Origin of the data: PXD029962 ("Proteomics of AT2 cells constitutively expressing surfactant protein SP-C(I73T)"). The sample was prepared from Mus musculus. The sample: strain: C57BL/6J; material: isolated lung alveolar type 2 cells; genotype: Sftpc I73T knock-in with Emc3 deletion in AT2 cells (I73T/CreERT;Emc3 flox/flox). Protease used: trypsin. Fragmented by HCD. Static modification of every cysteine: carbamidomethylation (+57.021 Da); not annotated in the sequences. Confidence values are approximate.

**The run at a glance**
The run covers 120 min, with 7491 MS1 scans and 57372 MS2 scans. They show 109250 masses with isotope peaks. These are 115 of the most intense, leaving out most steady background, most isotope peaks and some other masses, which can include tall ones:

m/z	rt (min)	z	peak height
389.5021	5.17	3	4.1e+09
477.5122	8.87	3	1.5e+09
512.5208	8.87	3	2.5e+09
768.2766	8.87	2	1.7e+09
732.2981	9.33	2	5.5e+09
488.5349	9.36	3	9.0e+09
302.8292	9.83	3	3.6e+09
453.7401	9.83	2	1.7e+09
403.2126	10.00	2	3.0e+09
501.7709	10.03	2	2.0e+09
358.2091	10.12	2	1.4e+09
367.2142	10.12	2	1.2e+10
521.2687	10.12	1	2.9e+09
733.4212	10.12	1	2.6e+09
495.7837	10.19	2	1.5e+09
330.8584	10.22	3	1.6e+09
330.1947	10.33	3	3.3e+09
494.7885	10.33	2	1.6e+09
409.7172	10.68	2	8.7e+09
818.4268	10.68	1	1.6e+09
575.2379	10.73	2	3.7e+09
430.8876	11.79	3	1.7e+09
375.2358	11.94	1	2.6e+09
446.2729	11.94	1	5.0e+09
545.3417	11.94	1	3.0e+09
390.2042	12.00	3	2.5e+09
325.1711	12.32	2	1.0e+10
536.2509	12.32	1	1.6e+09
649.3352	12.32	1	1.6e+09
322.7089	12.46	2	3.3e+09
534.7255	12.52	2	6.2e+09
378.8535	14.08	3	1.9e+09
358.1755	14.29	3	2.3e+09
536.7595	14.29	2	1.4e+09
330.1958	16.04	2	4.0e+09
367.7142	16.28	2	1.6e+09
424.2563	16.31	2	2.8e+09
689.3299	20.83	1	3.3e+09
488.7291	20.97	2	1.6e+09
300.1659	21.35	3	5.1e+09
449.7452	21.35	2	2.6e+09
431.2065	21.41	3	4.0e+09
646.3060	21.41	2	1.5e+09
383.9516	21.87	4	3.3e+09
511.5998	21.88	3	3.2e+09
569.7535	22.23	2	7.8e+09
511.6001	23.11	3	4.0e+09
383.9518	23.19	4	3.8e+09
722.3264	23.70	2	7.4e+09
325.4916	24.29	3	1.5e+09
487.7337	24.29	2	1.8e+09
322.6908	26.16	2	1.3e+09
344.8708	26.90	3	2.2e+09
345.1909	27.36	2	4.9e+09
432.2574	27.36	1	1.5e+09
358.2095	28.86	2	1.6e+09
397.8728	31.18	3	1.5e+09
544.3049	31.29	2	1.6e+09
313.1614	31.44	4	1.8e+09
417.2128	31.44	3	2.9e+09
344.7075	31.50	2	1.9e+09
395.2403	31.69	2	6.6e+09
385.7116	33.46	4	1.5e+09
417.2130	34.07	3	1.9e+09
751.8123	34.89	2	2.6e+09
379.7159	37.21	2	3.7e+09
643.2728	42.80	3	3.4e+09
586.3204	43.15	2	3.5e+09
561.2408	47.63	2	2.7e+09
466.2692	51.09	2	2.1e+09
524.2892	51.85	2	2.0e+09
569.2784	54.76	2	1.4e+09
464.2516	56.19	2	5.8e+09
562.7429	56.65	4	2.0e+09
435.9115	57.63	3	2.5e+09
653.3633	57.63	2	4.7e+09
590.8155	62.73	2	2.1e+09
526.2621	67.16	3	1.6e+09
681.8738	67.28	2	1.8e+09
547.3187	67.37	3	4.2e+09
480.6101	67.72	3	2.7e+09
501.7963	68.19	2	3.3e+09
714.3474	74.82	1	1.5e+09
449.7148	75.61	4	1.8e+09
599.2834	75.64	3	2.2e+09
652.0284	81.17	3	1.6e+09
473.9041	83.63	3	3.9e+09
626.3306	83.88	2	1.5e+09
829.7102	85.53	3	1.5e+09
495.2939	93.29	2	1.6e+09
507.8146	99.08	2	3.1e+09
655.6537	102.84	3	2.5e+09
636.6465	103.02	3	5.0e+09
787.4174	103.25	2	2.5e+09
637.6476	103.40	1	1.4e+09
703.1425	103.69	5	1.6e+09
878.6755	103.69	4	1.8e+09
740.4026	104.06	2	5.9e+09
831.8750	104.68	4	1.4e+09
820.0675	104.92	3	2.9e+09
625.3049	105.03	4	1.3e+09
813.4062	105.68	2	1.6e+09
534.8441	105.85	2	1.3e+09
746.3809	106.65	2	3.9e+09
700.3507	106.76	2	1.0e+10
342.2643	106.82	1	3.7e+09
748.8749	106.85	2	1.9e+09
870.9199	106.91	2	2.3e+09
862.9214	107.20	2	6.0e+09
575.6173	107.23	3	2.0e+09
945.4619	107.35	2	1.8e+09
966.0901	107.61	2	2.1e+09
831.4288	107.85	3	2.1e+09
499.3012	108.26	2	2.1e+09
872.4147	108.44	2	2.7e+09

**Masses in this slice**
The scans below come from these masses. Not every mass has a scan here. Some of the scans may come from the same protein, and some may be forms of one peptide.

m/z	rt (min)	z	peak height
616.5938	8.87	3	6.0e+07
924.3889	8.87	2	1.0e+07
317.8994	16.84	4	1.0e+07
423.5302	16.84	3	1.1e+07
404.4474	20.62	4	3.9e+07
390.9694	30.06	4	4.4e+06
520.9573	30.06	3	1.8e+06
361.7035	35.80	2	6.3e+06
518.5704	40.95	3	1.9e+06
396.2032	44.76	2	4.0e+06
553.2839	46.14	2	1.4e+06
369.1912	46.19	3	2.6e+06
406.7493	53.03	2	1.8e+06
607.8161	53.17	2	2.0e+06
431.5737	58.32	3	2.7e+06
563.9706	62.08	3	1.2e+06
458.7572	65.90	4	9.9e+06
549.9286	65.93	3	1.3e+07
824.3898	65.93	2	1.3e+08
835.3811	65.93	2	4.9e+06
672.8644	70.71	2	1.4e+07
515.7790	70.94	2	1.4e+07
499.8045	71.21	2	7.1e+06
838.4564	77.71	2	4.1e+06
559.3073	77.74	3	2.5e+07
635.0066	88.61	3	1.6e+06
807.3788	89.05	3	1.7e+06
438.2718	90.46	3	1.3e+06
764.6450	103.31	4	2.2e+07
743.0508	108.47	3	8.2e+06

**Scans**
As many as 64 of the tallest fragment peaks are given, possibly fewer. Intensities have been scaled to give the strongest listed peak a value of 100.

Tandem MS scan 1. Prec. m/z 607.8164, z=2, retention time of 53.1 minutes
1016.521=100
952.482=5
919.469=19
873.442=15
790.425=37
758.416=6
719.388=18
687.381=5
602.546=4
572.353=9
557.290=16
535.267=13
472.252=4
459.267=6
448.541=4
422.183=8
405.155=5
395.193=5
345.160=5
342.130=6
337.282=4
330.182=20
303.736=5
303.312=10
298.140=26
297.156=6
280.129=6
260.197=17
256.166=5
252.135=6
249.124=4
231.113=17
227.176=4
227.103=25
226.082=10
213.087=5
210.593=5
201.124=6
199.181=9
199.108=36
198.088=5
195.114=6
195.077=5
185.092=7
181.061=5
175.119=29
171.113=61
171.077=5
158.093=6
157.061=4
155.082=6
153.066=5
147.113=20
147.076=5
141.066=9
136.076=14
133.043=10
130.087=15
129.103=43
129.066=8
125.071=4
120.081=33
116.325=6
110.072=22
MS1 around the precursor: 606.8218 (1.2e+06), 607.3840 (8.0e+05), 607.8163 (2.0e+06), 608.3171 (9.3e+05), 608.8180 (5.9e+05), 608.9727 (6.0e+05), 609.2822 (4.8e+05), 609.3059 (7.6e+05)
Ions assigned:
m/z 175.12: y1+
m/z 422.18: y3+
m/z 535.27: y4+
m/z 719.39: y6+
m/z 790.43: y7+
m/z 919.47: y8+
m/z 1016.52: y9+
m/z 557.29: y10++
m/z 199.11: b2+
m/z 158.09: y1-NH3+
m/z 405.16: y3-NH3+
m/z 171.11: a2+
m/z 195.11: internal-PP
m/z 227.10: internal-PE
m/z 256.17: internal-AIA
m/z 280.13: internal-PEA-H2O
m/z 298.14: internal-PEA
m/z 345.16: internal-ALC
m/z 395.19: internal-PPEA
m/z 133.04: Imm-C(cam)
Rank 1: TPPEAIALCSR
Assignment confidence: 99%
Runners-up: none

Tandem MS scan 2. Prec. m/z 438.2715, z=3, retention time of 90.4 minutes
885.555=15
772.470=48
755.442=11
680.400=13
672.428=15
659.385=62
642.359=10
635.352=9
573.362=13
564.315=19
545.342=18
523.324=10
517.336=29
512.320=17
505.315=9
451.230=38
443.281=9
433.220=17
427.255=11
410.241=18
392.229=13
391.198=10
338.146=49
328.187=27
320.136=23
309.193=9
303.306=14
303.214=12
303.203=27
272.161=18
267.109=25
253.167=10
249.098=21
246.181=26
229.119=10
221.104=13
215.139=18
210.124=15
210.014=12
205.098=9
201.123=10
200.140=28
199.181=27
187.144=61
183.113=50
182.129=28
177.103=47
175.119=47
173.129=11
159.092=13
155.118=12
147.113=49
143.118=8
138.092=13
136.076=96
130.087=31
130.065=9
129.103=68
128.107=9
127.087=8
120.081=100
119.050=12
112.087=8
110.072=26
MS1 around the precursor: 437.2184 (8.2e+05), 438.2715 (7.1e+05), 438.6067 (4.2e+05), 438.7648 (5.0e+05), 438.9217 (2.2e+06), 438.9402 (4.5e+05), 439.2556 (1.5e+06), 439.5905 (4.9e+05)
Ions assigned:
m/z 175.12: y1+
m/z 303.21: y2+
m/z 545.34: y4+
m/z 659.39: y5+
m/z 772.47: y6+
m/z 885.56: y7+
m/z 443.28: y7++
m/z 642.36: y5-NH3+
m/z 755.44: y6-NH3+
m/z 210.12: b2-H2O+
m/z 309.19: b3-H2O+
m/z 410.24: b4-H2O+
m/z 523.32: b5-H2O+
m/z 200.14: a2+
m/z 112.09: Imm-R-NH3
Rank 1: QVVTLLNELKR
Assignment confidence: 99%
Runners-up: none
Further peaks fit a co-eluting peptide: EHALLAYTLGVK, 3+, precursor 438.92. Ions: y1+ 147.11, y2+ 246.18, b2+ 267.11, y3+ 303.20, b3+ 338.15, b4+ 451.23, y5+ 517.34, b5+ 564.32, b6+ 635.35, y6+ 680.40

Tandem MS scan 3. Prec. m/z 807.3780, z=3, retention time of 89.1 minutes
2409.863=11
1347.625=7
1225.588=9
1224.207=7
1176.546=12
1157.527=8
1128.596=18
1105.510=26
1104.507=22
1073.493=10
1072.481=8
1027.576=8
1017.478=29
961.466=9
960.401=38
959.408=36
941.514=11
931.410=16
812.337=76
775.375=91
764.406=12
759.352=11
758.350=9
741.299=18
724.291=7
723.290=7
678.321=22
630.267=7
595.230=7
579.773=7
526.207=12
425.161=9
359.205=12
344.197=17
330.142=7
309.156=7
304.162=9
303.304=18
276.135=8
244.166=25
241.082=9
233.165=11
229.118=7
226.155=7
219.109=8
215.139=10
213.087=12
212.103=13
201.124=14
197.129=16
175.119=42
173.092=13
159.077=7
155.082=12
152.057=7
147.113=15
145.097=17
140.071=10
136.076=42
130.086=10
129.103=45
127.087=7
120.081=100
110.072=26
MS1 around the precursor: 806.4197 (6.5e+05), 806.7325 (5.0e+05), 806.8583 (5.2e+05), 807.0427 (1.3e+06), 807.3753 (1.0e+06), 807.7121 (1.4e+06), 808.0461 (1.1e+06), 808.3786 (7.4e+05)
Ions assigned: nothing assigned
Rank 1: no reliable match

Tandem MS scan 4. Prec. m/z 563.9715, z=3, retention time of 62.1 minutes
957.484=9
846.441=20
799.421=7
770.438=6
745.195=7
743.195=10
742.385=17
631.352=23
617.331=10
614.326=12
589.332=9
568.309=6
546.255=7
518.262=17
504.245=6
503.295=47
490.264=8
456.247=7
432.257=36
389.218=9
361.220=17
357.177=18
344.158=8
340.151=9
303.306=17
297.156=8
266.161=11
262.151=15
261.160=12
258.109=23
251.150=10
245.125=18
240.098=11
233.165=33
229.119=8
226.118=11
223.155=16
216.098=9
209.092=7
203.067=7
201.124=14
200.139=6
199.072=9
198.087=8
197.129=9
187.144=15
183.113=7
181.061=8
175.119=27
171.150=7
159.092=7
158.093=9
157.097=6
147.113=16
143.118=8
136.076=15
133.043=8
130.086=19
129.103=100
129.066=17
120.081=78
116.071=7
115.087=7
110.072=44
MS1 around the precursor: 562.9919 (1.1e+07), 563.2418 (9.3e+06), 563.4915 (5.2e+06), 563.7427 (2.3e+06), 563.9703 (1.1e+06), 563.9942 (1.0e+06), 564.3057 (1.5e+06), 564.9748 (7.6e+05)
Ions assigned:
m/z 175.12: y1+
m/z 262.15: y2+
m/z 361.22: y3+
m/z 432.26: y4+
m/z 503.30: y5+
m/z 631.35: y6+
m/z 846.44: y8+
m/z 261.16: b2+
m/z 389.22: b3+
m/z 518.26: b4+
m/z 617.33: b5+
m/z 158.09: y1-NH3+
m/z 245.13: y2-NH3+
m/z 614.33: y6-NH3+
m/z 742.39: y7-NH3+
m/z 957.48: y9-NH3+
m/z 233.17: a2+
m/z 490.26: a4+
m/z 589.33: a5+
m/z 198.09: internal-QS-H2O
m/z 201.12: internal-EV-CO
m/z 216.10: internal-QS
m/z 229.12: internal-EV
m/z 240.10: internal-QE-H2O
m/z 258.11: internal-QE
m/z 344.16: internal-QSQ
m/z 357.18: internal-QEV
m/z 456.25: internal-QEVV
m/z 120.08: Imm-F
Rank 1: FIQEVVQSQQAAVSR
Assignment confidence: 99%
Runners-up: none

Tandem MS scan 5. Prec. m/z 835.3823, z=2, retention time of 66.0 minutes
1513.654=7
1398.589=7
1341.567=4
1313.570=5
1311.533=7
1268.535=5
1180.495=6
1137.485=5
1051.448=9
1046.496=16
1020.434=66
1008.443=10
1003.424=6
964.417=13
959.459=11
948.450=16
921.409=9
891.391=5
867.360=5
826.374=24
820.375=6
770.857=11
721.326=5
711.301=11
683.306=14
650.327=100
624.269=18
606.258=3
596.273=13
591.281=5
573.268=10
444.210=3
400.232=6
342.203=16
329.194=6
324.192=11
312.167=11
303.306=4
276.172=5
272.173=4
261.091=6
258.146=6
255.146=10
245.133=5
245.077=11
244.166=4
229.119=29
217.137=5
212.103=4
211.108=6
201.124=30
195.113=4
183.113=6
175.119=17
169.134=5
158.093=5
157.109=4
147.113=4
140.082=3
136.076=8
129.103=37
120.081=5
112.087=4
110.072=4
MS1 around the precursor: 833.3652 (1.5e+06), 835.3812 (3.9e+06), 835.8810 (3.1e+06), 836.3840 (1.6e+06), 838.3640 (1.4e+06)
Ions assigned:
m/z 175.12: y1+
m/z 272.17: y2+
m/z 329.19: y3+
m/z 400.23: y4+
m/z 650.33: y6+
m/z 959.46: y9+
m/z 1046.50: y10+
m/z 721.33: y13++
m/z 770.86: y14++
m/z 229.12: b2+
m/z 342.20: b3+
m/z 624.27: b5+
m/z 711.30: b6+
m/z 1020.43: b9+
m/z 1341.57: b12+
m/z 1398.59: b13+
m/z 157.11: y1-H2O+
m/z 158.09: y1-NH3+
m/z 255.15: y2-NH3+
m/z 312.17: y3-NH3+
m/z 1180.50: y11-NH3+
m/z 1311.53: y12-NH3+
m/z 211.11: b2-H2O+
m/z 324.19: b3-H2O+
m/z 606.26: b5-H2O+
m/z 201.12: a2+
m/z 596.27: a5+
m/z 683.31: a6+
m/z 1313.57: a12+
m/z 826.37: prec-H2O++
m/z 195.11: internal-PP
m/z 217.14: internal-LM-CO
m/z 245.13: internal-LM
m/z 112.09: Imm-R-NH3
m/z 136.08: Imm-Y
Rank 1: EVLMESPPDYSAGPR and a sodium ion in place of a proton (+21.982 Da), position not fixed by the fragments
Assignment confidence: 90%
Runners-up: none

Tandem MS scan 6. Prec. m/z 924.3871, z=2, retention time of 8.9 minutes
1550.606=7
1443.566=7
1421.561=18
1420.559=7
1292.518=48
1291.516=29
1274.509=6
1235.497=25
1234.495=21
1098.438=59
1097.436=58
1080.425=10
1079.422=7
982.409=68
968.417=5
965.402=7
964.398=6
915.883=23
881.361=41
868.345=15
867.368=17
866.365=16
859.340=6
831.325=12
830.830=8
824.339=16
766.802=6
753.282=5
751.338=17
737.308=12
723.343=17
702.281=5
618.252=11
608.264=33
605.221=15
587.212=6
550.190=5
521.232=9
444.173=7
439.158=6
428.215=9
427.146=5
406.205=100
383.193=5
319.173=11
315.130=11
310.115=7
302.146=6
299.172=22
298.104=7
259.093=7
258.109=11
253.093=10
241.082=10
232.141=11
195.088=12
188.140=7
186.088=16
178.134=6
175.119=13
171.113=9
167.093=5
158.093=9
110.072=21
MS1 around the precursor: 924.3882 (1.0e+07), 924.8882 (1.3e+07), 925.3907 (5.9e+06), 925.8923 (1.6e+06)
Ions assigned:
m/z 175.12: y1+
m/z 232.14: y2+
m/z 319.17: y3+
m/z 406.21: y4+
m/z 521.23: y5+
m/z 608.26: y6+
m/z 737.31: y7+
m/z 824.34: y8+
m/z 881.36: y9+
m/z 982.41: y10+
m/z 1097.44: y11+
m/z 1234.50: y12+
m/z 1291.52: y13+
m/z 1420.56: y14+
m/z 171.11: b2+
m/z 299.17: b3+
m/z 428.22: b4+
m/z 751.34: b7+
m/z 866.37: b8+
m/z 158.09: y1-NH3+
m/z 302.15: y3-NH3+
m/z 964.40: y10-H2O+
m/z 1079.42: y11-H2O+
m/z 859.34: y17-NH3++
m/z 723.34: a7+
m/z 167.09: internal-GH-CO
m/z 186.09: internal-GQ
m/z 195.09: internal-GH
m/z 241.08: internal-EE-H2O
m/z 253.09: internal-HD
m/z 258.11: internal-QE
m/z 259.09: internal-EE
m/z 310.12: internal-GHD
m/z 315.13: internal-GQE
m/z 439.16: internal-EGHD
m/z 444.17: internal-GQEE
m/z 110.07: Imm-H
m/z 867.37: b8+ isotope
m/z 965.40: y10-H2O+ isotope
m/z 1098.44: y11+ isotope
m/z 1235.50: y12+ isotope
Rank 1: LGQEEGHDTGSESDSSGR
Assignment confidence: 99%
Runners-up: none

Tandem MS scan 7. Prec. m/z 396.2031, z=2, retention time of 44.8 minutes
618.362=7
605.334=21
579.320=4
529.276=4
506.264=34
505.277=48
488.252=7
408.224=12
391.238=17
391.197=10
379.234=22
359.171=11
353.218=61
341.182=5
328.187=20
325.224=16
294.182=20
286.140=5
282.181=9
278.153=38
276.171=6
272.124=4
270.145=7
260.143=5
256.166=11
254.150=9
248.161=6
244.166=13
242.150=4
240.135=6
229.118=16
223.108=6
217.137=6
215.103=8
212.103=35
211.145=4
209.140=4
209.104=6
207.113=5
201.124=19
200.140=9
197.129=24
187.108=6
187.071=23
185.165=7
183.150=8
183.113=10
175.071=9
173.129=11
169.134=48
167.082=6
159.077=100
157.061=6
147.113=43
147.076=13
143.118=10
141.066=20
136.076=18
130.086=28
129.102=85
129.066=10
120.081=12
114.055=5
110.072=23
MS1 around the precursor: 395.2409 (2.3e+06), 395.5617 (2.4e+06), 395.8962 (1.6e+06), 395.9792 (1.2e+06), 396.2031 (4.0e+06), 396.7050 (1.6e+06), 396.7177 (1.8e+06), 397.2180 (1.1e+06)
Ions assigned:
m/z 147.11: y1+
m/z 278.15: y2+
m/z 391.24: y3+
m/z 506.26: y4+
m/z 605.33: y5+
m/z 187.07: b2+
m/z 286.14: b3+
m/z 129.10: y1-H2O+
m/z 130.09: y1-NH3+
m/z 260.14: y2-H2O+
m/z 488.25: y4-H2O+
m/z 159.08: a2+
m/z 328.19: internal-VDL
Rank 1: DAVDLMK
Assignment confidence: 99%
Runners-up: none

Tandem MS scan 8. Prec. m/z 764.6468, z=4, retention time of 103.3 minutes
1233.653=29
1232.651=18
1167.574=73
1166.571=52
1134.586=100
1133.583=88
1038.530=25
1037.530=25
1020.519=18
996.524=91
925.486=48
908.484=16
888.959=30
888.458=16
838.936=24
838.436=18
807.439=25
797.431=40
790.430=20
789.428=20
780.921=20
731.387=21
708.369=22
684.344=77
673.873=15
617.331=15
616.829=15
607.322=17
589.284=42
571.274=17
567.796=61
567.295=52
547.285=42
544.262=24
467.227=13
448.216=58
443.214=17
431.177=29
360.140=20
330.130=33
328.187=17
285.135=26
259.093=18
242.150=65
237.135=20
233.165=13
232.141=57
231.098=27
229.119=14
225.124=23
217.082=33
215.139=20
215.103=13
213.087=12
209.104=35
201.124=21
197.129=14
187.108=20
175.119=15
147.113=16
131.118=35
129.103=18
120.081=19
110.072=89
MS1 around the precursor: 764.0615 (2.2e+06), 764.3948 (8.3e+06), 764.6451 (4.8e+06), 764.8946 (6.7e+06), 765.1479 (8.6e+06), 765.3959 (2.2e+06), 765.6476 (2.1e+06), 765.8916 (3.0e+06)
Ions assigned:
m/z 175.12: y1+
m/z 232.14: y2+
m/z 448.22: y4+
m/z 547.29: y5+
m/z 684.34: y6+
m/z 797.43: y7+
m/z 925.49: y8+
m/z 996.52: y9+
m/z 1133.58: y10+
m/z 567.30: y10++
m/z 1232.65: y11+
m/z 616.83: y11++
m/z 888.46: y16++
m/z 242.15: b2+
m/z 607.32: b5+
m/z 708.37: b6+
m/z 807.44: b7+
m/z 908.48: b8+
m/z 1037.53: b9+
m/z 1166.57: b10+
m/z 225.12: b2-NH3+
m/z 789.43: b7-H2O+
m/z 187.11: internal-VS
m/z 197.13: internal-IT-H2O
m/z 201.12: internal-TV
m/z 209.10: internal-HA
m/z 213.09: internal-TE-H2O
m/z 215.10: internal-DV
m/z 215.14: internal-IT
m/z 217.08: internal-TD
m/z 229.12: internal-VE
m/z 231.10: internal-TE
m/z 237.14: internal-VH
m/z 259.09: internal-EE
m/z 328.19: internal-VDL
m/z 330.13: internal-DVD
m/z 360.14: internal-TEE
m/z 431.18: internal-TDVD
m/z 443.21: internal-DVDL
m/z 467.23: internal-VEHT
m/z 110.07: Imm-H
m/z 567.80: y10++ isotope
m/z 617.33: y11++ isotope
m/z 790.43: b7-H2O+ isotope
m/z 888.96: y16++ isotope
m/z 1038.53: b9+ isotope
m/z 1134.59: y10+ isotope
m/z 1167.57: b10+ isotope
m/z 1233.65: y11+ isotope
Rank 1: LQVEHTVTEEITDVDLVHAQIHVSEGR at M+1
Assignment confidence: 90%
Runners-up: none

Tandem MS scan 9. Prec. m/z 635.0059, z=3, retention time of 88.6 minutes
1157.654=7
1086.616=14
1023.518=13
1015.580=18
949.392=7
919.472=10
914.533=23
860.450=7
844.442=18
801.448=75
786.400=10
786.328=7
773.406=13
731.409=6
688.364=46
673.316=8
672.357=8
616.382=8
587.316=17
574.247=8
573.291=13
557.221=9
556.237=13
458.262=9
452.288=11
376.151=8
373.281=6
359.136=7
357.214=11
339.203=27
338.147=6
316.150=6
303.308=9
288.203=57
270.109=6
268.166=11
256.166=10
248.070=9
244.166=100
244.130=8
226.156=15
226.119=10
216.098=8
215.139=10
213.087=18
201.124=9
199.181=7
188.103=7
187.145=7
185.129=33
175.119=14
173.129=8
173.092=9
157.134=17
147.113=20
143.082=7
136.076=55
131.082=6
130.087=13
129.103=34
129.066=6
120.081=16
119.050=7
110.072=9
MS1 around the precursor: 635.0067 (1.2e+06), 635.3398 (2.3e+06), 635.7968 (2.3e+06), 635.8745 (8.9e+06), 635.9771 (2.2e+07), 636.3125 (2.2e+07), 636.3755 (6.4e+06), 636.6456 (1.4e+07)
Ions assigned:
m/z 147.11: y1+
m/z 919.47: y11+
m/z 574.25: b5+
m/z 673.32: b6+
m/z 786.40: b7+
m/z 129.10: y1-H2O+
m/z 130.09: y1-NH3+
m/z 201.12: y2-NH3+
m/z 844.44: y10-H2O+
m/z 556.24: b5-H2O+
m/z 557.22: b5-NH3+
m/z 216.10: a2+
Rank 1: [Acetyl]-SNKSDVIVVGGGISGMAAAK
Assignment confidence: 90%
Runners-up: none
Further peaks fit a co-eluting peptide: IAATILTSPDLR, 2+, precursor 635.87. Ions: y1+ 175.12, b2+ 185.13, b3+ 256.17, y2+ 288.20, b4+ 357.21, y5+ 587.32, y6+ 688.36, y7+ 801.45, y8+ 914.53, y9+ 1015.58, y10+ 1086.62, y11+ 1157.65

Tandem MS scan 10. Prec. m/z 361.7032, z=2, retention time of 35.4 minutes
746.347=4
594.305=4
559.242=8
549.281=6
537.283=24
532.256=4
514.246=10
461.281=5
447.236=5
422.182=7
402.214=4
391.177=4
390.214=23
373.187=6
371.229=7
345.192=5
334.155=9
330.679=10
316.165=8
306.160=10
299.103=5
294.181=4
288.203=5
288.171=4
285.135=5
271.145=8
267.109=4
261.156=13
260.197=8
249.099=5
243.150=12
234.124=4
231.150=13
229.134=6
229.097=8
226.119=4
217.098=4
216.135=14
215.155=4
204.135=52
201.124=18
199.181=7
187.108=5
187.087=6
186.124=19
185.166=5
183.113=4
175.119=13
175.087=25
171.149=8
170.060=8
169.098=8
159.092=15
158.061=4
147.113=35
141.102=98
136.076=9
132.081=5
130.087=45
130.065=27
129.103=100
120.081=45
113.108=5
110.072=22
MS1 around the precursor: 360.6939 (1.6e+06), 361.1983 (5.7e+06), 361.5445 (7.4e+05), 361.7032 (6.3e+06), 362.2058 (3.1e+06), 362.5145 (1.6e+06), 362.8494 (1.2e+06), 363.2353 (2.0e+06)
Ions assigned:
m/z 175.12: y1+
m/z 447.24: y5+
m/z 594.31: y6+
m/z 390.21: b4+
m/z 316.17: b3-NH3+
m/z 373.19: b4-NH3+
m/z 120.08: Imm-F
Rank 1: KFGGTGR
Assignment confidence: 65%
Runners-up: TVM[Oxidation]IGGK at M+1 (prob. 10%)
More than one sequence is compatible with the scan.

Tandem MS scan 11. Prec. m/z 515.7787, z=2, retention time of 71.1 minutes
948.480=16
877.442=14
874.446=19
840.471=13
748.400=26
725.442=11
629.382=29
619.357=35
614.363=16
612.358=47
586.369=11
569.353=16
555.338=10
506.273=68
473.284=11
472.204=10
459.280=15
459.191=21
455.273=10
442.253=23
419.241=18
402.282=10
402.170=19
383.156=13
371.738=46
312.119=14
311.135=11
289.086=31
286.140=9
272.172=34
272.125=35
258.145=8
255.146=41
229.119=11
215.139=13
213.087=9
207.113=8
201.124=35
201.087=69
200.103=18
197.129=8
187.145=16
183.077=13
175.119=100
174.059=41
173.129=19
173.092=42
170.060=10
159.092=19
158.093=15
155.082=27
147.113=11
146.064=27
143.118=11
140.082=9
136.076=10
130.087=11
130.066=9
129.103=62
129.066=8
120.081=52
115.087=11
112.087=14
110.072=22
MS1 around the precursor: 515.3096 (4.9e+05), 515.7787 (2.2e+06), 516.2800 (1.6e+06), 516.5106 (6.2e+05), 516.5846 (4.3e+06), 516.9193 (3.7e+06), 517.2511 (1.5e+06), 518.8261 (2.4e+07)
Ions assigned:
m/z 175.12: y1+
m/z 459.28: y4+
m/z 629.38: y6+
m/z 371.74: y7++
m/z 174.06: b1+
m/z 289.09: b2+
m/z 402.17: b3+
m/z 459.19: b4+
m/z 158.09: y1-NH3+
m/z 442.25: y4-NH3+
m/z 555.34: y5-NH3+
m/z 612.36: y6-NH3+
m/z 725.44: y7-NH3+
m/z 840.47: y8-NH3+
m/z 146.06: a1+
m/z 286.14: internal-DLG
m/z 112.09: Imm-R-NH3
Rank 1: [Acetyl]-MDLGLAGRR
Assignment confidence: 99%
Runners-up: none

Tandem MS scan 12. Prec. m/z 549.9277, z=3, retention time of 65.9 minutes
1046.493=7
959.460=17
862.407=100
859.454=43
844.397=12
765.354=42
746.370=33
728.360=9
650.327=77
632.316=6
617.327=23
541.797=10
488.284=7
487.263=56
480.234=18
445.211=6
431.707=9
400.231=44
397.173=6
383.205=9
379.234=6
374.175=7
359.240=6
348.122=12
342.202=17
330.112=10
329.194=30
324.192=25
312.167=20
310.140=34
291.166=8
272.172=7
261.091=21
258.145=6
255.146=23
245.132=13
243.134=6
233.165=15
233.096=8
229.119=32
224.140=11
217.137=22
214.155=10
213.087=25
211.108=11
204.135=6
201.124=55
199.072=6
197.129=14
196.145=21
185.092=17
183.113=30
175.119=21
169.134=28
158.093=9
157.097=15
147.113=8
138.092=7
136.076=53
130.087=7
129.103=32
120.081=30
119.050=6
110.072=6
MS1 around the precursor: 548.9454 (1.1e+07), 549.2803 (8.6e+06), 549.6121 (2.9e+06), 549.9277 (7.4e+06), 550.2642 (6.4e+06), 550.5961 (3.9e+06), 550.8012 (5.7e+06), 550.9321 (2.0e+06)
Relative to scan 5, this peptide measures about 21.99 Da lighter. Recurring here: that scan's b3+, y1+, y2+, y3+, y4+, y6+, y9+ and y10+.
Ions assigned:
m/z 175.12: y1+
m/z 272.17: y2+
m/z 329.19: y3+
m/z 400.23: y4+
m/z 487.26: y5+
m/z 650.33: y6+
m/z 765.35: y7+
m/z 862.41: y8+
m/z 431.71: y8++
m/z 959.46: y9+
m/z 480.23: y9++
m/z 1046.49: y10+
m/z 229.12: b2+
m/z 342.20: b3+
m/z 158.09: y1-NH3+
m/z 255.15: y2-NH3+
m/z 312.17: y3-NH3+
m/z 383.21: y4-NH3+
m/z 632.32: y6-H2O+
m/z 374.18: y7-H2O++
m/z 844.40: y8-H2O+
m/z 211.11: b2-H2O+
m/z 324.19: b3-H2O+
m/z 201.12: a2+
m/z 157.10: internal-SP-CO
m/z 185.09: internal-SP
m/z 213.09: internal-PD
m/z 217.14: internal-LM-CO
m/z 233.10: internal-ME-CO
m/z 245.13: internal-LM
m/z 261.09: internal-ME
m/z 310.14: internal-PPD
m/z 330.11: internal-MES-H2O
m/z 348.12: internal-MES
m/z 397.17: internal-SPPD
m/z 136.08: Imm-Y
Rank 1: EVLMESPPDYSAGPR
Assignment confidence: 99%
Runners-up: none
Further peaks fit a co-eluting peptide: QLLEEELAR, 2+, precursor 550.80. Ions: y3+ 359.24, y4+ 488.28, y5+ 617.33, y6+ 746.37, y7+ 859.45

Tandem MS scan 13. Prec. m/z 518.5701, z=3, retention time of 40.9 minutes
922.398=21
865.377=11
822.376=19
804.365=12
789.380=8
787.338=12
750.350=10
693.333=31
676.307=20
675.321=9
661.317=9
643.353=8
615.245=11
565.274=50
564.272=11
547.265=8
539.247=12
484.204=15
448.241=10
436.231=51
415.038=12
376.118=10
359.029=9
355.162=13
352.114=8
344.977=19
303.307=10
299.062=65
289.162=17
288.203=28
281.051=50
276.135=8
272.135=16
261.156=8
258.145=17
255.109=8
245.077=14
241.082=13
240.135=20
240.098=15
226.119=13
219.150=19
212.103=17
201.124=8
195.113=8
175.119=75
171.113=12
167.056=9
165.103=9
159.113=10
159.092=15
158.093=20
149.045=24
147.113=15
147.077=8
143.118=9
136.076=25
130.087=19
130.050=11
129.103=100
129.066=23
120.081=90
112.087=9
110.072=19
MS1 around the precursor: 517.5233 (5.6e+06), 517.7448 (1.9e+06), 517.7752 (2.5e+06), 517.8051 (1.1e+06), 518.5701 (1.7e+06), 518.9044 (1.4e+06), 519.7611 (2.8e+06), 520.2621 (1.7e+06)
Ions assigned:
m/z 175.12: y1+
m/z 289.16: y2+
m/z 436.23: y3+
m/z 565.27: y4+
m/z 693.33: y5+
m/z 822.38: y6+
m/z 258.15: b2+
m/z 158.09: y1-NH3+
m/z 272.14: y2-NH3+
m/z 547.27: y4-H2O+
m/z 675.32: y5-H2O+
m/z 676.31: y5-NH3+
m/z 804.37: y6-H2O+
m/z 240.14: b2-H2O+
m/z 355.16: b3-H2O+
m/z 484.20: b4-H2O+
m/z 615.25: b5-H2O+
m/z 376.12: internal-DEM
m/z 112.09: Imm-R-NH3
m/z 120.08: Imm-F
Rank 1: EKDEMVEQEFNR
Assignment confidence: 99%
Runners-up: none

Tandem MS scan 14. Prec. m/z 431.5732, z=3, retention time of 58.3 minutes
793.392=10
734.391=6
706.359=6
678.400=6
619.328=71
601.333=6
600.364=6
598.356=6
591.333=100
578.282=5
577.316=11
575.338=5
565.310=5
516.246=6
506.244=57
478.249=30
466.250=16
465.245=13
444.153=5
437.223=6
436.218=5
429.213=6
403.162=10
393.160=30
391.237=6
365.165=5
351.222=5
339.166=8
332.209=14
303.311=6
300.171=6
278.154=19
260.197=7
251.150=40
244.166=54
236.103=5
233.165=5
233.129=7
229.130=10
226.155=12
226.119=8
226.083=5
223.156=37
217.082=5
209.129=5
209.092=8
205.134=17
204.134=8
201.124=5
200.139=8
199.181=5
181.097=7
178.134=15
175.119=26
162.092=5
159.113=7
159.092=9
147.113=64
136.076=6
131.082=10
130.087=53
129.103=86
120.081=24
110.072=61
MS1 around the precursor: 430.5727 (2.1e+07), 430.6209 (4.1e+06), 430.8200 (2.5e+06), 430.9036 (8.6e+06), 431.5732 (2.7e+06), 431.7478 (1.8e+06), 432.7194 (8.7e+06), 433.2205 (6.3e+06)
Ions assigned:
m/z 147.11: y1+
m/z 244.17: y2+
m/z 478.25: b3+
m/z 591.33: b4+
m/z 129.10: y1-H2O+
m/z 130.09: y1-NH3+
m/z 226.16: y2-H2O+
m/z 136.08: Imm-Y
m/z 159.09: Imm-W
Rank 1: KWYIQAATSPK
Assignment confidence: 90%
Runners-up: none

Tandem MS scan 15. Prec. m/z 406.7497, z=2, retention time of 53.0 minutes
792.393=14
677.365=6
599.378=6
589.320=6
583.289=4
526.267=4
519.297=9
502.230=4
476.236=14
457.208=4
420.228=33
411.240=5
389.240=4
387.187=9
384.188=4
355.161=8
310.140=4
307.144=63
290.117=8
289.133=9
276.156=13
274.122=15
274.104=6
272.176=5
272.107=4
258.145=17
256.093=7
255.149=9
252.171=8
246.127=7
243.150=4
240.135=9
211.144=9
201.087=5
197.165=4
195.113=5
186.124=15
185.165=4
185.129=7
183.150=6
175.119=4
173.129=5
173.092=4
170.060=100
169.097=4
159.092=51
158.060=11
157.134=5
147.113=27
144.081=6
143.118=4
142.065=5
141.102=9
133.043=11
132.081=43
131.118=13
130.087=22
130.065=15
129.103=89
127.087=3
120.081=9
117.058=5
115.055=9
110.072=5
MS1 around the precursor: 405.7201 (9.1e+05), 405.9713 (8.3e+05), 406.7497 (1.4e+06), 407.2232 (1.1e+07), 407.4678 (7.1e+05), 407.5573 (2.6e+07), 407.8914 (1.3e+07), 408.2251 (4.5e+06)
Ions assigned: nothing assigned
Rank 1: unknown

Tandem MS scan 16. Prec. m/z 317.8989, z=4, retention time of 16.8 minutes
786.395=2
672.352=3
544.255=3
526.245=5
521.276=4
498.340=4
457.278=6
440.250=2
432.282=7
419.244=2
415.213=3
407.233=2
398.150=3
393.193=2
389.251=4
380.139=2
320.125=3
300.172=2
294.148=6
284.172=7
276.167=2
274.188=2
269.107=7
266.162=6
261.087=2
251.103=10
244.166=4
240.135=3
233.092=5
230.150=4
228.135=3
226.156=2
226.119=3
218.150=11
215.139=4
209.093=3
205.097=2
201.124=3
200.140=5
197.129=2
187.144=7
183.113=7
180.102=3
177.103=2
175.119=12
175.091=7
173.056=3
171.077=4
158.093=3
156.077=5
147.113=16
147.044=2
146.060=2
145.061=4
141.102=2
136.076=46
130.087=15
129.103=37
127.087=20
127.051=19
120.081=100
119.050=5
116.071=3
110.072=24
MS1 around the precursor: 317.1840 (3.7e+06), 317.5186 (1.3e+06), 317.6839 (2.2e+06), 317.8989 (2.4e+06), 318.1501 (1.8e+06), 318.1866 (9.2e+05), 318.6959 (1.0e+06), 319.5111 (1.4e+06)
Ions assigned:
m/z 147.11: y1+
m/z 284.17: y2+
m/z 415.21: y3+
m/z 544.26: y4+
m/z 672.35: y5+
m/z 786.40: y6+
m/z 205.10: b2+
m/z 320.13: b3+
m/z 129.10: y1-H2O+
m/z 130.09: y1-NH3+
m/z 266.16: y2-H2O+
m/z 526.25: y4-H2O+
m/z 177.10: a2+
m/z 145.06: internal-GD-CO
m/z 173.06: internal-GD
m/z 269.11: internal-MH
m/z 380.14: internal-EMH-H2O
m/z 398.15: internal-EMH
m/z 110.07: Imm-H
m/z 120.08: Imm-F
m/z 136.08: Imm-Y
Rank 1: FGDYNKEMHK
Assignment confidence: 99%
Runners-up: none

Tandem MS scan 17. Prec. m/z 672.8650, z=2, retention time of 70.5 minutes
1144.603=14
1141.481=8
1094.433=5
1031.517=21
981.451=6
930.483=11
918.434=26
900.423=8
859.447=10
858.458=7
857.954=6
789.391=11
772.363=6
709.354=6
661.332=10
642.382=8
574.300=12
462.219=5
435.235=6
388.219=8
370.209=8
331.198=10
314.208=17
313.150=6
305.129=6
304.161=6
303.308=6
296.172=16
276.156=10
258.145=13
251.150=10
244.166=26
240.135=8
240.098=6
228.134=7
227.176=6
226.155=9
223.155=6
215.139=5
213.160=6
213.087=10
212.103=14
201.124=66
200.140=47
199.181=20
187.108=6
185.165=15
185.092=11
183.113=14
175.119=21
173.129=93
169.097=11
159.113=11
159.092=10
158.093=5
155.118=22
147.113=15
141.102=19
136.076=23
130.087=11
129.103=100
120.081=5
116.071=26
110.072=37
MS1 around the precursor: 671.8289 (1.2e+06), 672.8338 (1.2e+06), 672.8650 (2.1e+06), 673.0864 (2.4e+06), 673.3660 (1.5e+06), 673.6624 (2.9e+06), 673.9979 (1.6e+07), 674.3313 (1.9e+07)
Ions assigned:
m/z 147.11: y1+
m/z 244.17: y2+
m/z 331.20: y3+
m/z 388.22: y4+
m/z 574.30: y5+
m/z 661.33: y6+
m/z 789.39: y7+
m/z 918.43: y8+
m/z 1031.52: y9+
m/z 1144.60: y10+
m/z 201.12: b2+
m/z 314.21: b3+
m/z 129.10: y1-H2O+
m/z 130.09: y1-NH3+
m/z 226.16: y2-H2O+
m/z 370.21: y4-H2O+
m/z 772.36: y7-NH3+
m/z 900.42: y8-H2O+
m/z 183.11: b2-H2O+
m/z 173.13: a2+
m/z 159.09: Imm-W
Rank 1: TVIIEQSWGSPK
Assignment confidence: 99%
Runners-up: none

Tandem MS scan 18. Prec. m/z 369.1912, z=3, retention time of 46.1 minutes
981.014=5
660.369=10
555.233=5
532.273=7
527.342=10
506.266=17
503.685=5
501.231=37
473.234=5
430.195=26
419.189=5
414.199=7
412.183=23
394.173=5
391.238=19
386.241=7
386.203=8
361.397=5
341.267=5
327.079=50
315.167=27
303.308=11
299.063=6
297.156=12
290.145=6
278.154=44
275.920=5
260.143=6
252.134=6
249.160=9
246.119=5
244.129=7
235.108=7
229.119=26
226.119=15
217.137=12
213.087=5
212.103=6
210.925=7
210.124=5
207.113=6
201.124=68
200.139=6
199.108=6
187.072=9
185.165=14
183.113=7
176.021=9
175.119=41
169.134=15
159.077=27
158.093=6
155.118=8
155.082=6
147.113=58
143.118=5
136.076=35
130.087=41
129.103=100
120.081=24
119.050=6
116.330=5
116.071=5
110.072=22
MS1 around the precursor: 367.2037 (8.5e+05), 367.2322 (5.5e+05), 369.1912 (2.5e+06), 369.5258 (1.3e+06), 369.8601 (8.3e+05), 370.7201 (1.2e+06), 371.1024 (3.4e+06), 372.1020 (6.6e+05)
Relative to scan 7, the neutral mass is about 314.16 Da heavier. Recurring here: that scan's b2+, y1+, y2+, y3+ and y4+.
Ions assigned:
m/z 147.11: y1+
m/z 278.15: y2+
m/z 391.24: y3+
m/z 506.27: y4+
m/z 187.07: b2+
m/z 315.17: b3+
m/z 430.20: b4+
m/z 501.23: b5+
m/z 129.10: y1-H2O+
m/z 130.09: y1-NH3+
m/z 260.14: y2-H2O+
m/z 297.16: b3-H2O+
m/z 412.18: b4-H2O+
m/z 159.08: a2+
m/z 473.23: a5+
m/z 386.20: internal-AKDA
Rank 1: DAKDAVDLMK
Assignment confidence: 99%
Runners-up: none

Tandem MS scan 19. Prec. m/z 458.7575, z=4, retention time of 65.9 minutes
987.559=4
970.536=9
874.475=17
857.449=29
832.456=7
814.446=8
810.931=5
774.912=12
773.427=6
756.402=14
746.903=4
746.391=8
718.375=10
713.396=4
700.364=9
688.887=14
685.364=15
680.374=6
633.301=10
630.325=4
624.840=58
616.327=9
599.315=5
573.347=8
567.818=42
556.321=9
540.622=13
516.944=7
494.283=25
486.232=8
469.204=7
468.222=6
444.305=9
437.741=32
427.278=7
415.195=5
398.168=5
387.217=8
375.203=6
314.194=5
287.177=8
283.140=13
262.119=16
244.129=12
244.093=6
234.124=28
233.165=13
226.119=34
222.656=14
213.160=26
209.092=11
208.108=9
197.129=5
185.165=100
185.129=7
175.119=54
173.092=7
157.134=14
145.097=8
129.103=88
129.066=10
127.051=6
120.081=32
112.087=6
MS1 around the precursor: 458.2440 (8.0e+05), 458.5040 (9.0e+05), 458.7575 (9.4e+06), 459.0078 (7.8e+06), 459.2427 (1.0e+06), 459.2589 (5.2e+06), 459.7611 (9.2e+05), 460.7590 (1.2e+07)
Ions assigned:
m/z 175.12: y1+
m/z 444.31: y3+
m/z 222.66: y3++
m/z 573.35: y4+
m/z 287.18: y4++
m/z 773.43: y6+
m/z 387.22: y6++
m/z 874.48: y7+
m/z 437.74: y7++
m/z 987.56: y8+
m/z 494.28: y8++
m/z 567.82: y9++
m/z 624.84: y10++
m/z 688.89: y11++
m/z 774.91: y13++
m/z 516.94: y13+++
m/z 540.62: y14+++
m/z 213.16: b2+
m/z 314.19: y2-NH3+
m/z 427.28: y3-NH3+
m/z 556.32: y4-NH3+
m/z 685.36: y5-NH3+
m/z 756.40: y6-NH3+
m/z 857.45: y7-NH3+
m/z 970.54: y8-NH3+
m/z 616.33: y10-NH3++
m/z 680.37: b7-H2O+
m/z 185.17: a2+
m/z 129.07: internal-AG
m/z 145.10: internal-TA-CO
m/z 157.13: internal-LA-CO
m/z 173.09: internal-TA
m/z 185.13: internal-LA
m/z 234.12: internal-NF-CO
m/z 244.09: internal-AGD
m/z 244.13: internal-DK
m/z 262.12: internal-NF
m/z 375.20: internal-NFI
m/z 415.20: internal-GDKN
m/z 112.09: Imm-R-NH3
m/z 120.08: Imm-F
Rank 1: VLAGDKNFITAEELRR
Assignment confidence: 99%
Runners-up: none

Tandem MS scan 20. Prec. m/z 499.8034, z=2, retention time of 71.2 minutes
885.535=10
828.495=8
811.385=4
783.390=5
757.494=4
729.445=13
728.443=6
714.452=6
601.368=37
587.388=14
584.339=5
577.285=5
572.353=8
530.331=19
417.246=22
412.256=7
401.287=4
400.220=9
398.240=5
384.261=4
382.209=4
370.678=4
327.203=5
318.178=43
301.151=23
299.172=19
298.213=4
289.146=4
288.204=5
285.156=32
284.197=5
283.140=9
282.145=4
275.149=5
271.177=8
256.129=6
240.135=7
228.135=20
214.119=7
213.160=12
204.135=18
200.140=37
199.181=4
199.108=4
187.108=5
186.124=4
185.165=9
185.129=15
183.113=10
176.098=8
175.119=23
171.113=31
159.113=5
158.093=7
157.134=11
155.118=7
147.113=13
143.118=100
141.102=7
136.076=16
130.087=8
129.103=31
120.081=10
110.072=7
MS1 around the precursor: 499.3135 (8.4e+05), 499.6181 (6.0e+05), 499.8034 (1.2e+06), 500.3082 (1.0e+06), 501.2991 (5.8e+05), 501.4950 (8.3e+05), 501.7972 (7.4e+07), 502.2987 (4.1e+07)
Ions assigned:
m/z 147.11: y1+
m/z 204.14: y2+
m/z 318.18: y3+
m/z 417.25: y4+
m/z 530.33: y5+
m/z 601.37: y6+
m/z 714.45: y7+
m/z 828.50: y8+
m/z 171.11: b2+
m/z 285.16: b3+
m/z 398.24: b4+
m/z 129.10: y1-H2O+
m/z 130.09: y1-NH3+
m/z 186.12: y2-H2O+
m/z 187.11: y2-NH3+
m/z 301.15: y3-NH3+
m/z 400.22: y4-NH3+
m/z 584.34: y6-NH3+
m/z 143.12: a2+
m/z 157.13: internal-IA-CO
m/z 185.13: internal-IA
m/z 185.17: internal-LV-CO
m/z 200.14: internal-IN-CO
m/z 213.16: internal-LV
m/z 214.12: internal-VN
m/z 228.14: internal-IN
m/z 284.20: internal-ALV
m/z 298.21: internal-IAL
m/z 299.17: internal-NIA
m/z 327.20: internal-LVN
m/z 412.26: internal-INIA
Rank 1: GINIALVNGK
Assignment confidence: 99%
Runners-up: none

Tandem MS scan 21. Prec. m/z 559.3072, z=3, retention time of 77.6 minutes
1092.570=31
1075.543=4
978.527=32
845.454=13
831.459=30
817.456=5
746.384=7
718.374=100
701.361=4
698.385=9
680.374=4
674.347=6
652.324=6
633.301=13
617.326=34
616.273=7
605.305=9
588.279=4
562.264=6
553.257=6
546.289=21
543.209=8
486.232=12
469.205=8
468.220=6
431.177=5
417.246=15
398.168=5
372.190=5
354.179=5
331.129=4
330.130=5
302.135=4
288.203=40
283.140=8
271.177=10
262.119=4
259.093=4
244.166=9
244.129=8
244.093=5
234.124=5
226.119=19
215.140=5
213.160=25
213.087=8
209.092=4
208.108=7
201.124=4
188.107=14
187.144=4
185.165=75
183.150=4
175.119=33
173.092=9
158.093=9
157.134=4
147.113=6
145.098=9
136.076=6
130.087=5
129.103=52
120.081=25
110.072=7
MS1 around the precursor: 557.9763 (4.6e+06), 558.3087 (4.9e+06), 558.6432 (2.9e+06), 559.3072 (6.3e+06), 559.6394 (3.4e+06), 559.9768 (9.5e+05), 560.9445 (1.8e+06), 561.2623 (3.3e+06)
Compared with scan 19, this peptide measures about 156.10 Da lighter. Shared peaks include scan 19's b2+ and y1+. Shifted by that mass: that scan's y3+ to 288.20 (y2+ here), y4+ to 417.25 (y3+ here), y6+ to 617.33 (y5+ here), y7+ to 718.37 (y6+ here), y8+ to 831.46 (y7+ here).
Ions assigned:
m/z 175.12: y1+
m/z 288.20: y2+
m/z 417.25: y3+
m/z 546.29: y4+
m/z 617.33: y5+
m/z 718.37: y6+
m/z 831.46: y7+
m/z 978.53: y8+
m/z 1092.57: y9+
m/z 213.16: b2+
m/z 698.39: b7+
m/z 845.45: b8+
m/z 158.09: y1-NH3+
m/z 271.18: y2-NH3+
m/z 1075.54: y9-NH3+
m/z 680.37: b7-H2O+
m/z 185.17: a2+
m/z 817.46: a8+
m/z 145.10: internal-TA-CO
m/z 173.09: internal-TA
m/z 187.14: internal-IT-CO
m/z 215.14: internal-IT
m/z 234.12: internal-NF-CO
m/z 244.09: internal-AGD
m/z 244.13: internal-DK
m/z 259.09: internal-EE
m/z 262.12: internal-NF
m/z 302.14: internal-TAE
m/z 330.13: internal-AEE
m/z 372.19: internal-AGDK
m/z 431.18: internal-TAEE
m/z 120.08: Imm-F
Rank 1: VLAGDKNFITAEELR
Assignment confidence: 99%
Runners-up: none

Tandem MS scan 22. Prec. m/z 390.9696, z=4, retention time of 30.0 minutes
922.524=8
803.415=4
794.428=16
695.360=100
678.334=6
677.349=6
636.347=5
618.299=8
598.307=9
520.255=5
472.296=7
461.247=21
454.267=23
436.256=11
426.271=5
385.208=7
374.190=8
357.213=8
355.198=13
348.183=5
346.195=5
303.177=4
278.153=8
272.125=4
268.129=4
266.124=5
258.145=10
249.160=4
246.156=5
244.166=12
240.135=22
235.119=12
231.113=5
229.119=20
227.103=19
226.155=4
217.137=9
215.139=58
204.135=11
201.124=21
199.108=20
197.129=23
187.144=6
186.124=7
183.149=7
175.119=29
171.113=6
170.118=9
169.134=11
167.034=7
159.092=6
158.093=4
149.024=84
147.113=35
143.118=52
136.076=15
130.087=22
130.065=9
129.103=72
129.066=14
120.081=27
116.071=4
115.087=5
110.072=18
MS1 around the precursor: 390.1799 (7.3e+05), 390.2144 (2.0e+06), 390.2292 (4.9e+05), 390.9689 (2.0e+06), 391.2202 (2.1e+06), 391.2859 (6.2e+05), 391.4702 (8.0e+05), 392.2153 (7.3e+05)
Ions assigned:
m/z 175.12: y1+
m/z 246.16: y2+
m/z 461.25: y4+
m/z 598.31: y5+
m/z 695.36: y6+
m/z 348.18: y6++
m/z 794.43: y7+
m/z 922.52: y8+
m/z 171.11: b2+
m/z 158.09: y1-NH3+
m/z 677.35: y6-H2O+
m/z 678.33: y6-NH3+
m/z 143.12: a2+
m/z 355.20: internal-PEK
m/z 357.21: internal-EKV
m/z 454.27: internal-PEKV
m/z 110.07: Imm-H
Rank 1: AVEIPEKVPHSQAR
Assignment confidence: 99%
Runners-up: none

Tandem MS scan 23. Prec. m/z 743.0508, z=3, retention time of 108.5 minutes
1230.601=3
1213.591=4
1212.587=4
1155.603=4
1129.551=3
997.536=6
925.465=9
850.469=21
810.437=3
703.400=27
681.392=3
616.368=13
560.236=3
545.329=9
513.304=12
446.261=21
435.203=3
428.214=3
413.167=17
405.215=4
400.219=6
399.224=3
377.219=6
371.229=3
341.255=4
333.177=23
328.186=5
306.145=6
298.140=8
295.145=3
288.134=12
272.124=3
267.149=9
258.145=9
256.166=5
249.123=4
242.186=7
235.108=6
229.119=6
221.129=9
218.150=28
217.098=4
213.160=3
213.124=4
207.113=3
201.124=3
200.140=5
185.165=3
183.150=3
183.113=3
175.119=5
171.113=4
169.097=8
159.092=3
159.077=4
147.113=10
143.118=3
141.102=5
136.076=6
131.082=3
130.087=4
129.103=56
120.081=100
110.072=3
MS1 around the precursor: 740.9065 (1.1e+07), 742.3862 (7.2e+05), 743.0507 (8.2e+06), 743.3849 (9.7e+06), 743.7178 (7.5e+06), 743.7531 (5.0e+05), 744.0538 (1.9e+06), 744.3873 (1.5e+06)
Ions assigned:
m/z 147.11: y1+
m/z 218.15: y2+
m/z 333.18: y3+
m/z 446.26: y4+
m/z 545.33: y5+
m/z 616.37: y6+
m/z 703.40: y7+
m/z 850.47: y8+
m/z 997.54: y9+
m/z 1155.60: y11+
m/z 242.19: b2+
m/z 341.26: b3+
m/z 513.30: b5+
m/z 681.39: b7+
m/z 810.44: b8+
m/z 925.47: b9+
m/z 1129.55: b11+
m/z 1230.60: b12+
m/z 129.10: y1-H2O+
m/z 130.09: y1-NH3+
m/z 200.14: y2-H2O+
m/z 201.12: y2-NH3+
m/z 1212.59: b12-H2O+
m/z 131.08: internal-GT-CO
m/z 141.10: internal-PA-CO
m/z 143.12: internal-AV-CO
m/z 159.08: internal-GT
m/z 169.10: internal-PA
m/z 171.11: internal-AV
m/z 185.17: internal-VI-CO
m/z 207.11: internal-FS-CO
m/z 213.16: internal-VI
m/z 217.10: internal-FS-H2O
m/z 221.13: internal-TF-CO
m/z 229.12: internal-ID
m/z 235.11: internal-FS
m/z 249.12: internal-TF
m/z 258.15: internal-SAV
m/z 267.15: internal-FF-CO
m/z 272.12: internal-VGD
m/z 288.13: internal-FGT-H2O
m/z 295.15: internal-FF
m/z 298.14: internal-PAE
m/z 306.15: internal-FGT
m/z 328.19: internal-VID
m/z 371.23: internal-SAVI
m/z 399.22: internal-AVID
m/z 400.22: internal-KVGD
m/z 405.22: internal-FSAV
m/z 413.17: internal-DPAE
m/z 560.24: internal-PAEDF
m/z 120.08: Imm-F
m/z 1213.59: b12-H2O+ isotope
Rank 1: IKVGDPAEDFGTFFSAVIDAK
Assignment confidence: 99%
Runners-up: none

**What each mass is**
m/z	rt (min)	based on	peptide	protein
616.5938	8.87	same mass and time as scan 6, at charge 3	LGQEEGHDTGSESDSSGR	Sftpc
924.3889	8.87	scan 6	LGQEEGHDTGSESDSSGR	Sftpc
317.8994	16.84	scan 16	FGDYNKEMHK	Ezr
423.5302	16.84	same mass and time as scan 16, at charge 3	FGDYNKEMHK	Ezr
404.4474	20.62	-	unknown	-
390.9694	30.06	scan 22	AVEIPEKVPHSQAR	Abhd11
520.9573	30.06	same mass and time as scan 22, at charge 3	AVEIPEKVPHSQAR	Abhd11
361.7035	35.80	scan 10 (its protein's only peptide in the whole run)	KFGGTGR (uncertain)	Dnmt1, if the peptide is right (rests on one peptide)
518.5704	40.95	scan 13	EKDEMVEQEFNR	Kdm1a
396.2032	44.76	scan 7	DAVDLMK	Bphl
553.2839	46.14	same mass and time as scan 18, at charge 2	DAKDAVDLMK	Bphl
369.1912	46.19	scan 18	DAKDAVDLMK	Bphl
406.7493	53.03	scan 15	unknown	-
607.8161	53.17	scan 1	TPPEAIALCSR	Gsk3b
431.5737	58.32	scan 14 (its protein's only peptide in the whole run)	KWYIQAATSPK	Cacna2d3 (rests on one peptide)
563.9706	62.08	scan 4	FIQEVVQSQQAAVSR	Arhgef1
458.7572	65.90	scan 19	VLAGDKNFITAEELRR	Actn4
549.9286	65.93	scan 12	EVLMESPPDYSAGPR	Sftpc
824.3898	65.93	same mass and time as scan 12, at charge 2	EVLMESPPDYSAGPR	Sftpc
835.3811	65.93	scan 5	EVLMESPPDYSAGPR + a sodium ion in place of a proton (+21.982 Da) (site open)	Sftpc
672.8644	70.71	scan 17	TVIIEQSWGSPK	Hspd1
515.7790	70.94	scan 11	[Acetyl]-MDLGLAGRR	Dcxr
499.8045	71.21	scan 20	GINIALVNGK	Fam3c
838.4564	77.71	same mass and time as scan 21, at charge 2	VLAGDKNFITAEELR	Actn4
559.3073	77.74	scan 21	VLAGDKNFITAEELR	Actn4
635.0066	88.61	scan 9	[Acetyl]-SNKSDVIVVGGGISGMAAAK	Maob
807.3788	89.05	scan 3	unknown	-
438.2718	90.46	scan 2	QVVTLLNELKR	Acaa1a (or a close relative)
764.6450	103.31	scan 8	LQVEHTVTEEITDVDLVHAQIHVSEGR at M+1	Pc
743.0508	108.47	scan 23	IKVGDPAEDFGTFFSAVIDAK	Aldh4a1

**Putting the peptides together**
- Scans 5, 6 and 12: 2 peptides of Surfactant protein C (Sftpc, P21841). These scans cover residues 7-21 and 155-172 of its 193 residues.
- Scans 7 and 18: 2 peptides of Serine hydrolase BPHL (Bphl, Q8R164). These scans cover residues 117-126 of its 291 residues.
- Scans 19 and 21: 2 peptides of Alpha-actinin-4 (Actn4, P57780). These scans cover residues 855-870 of its 912 residues.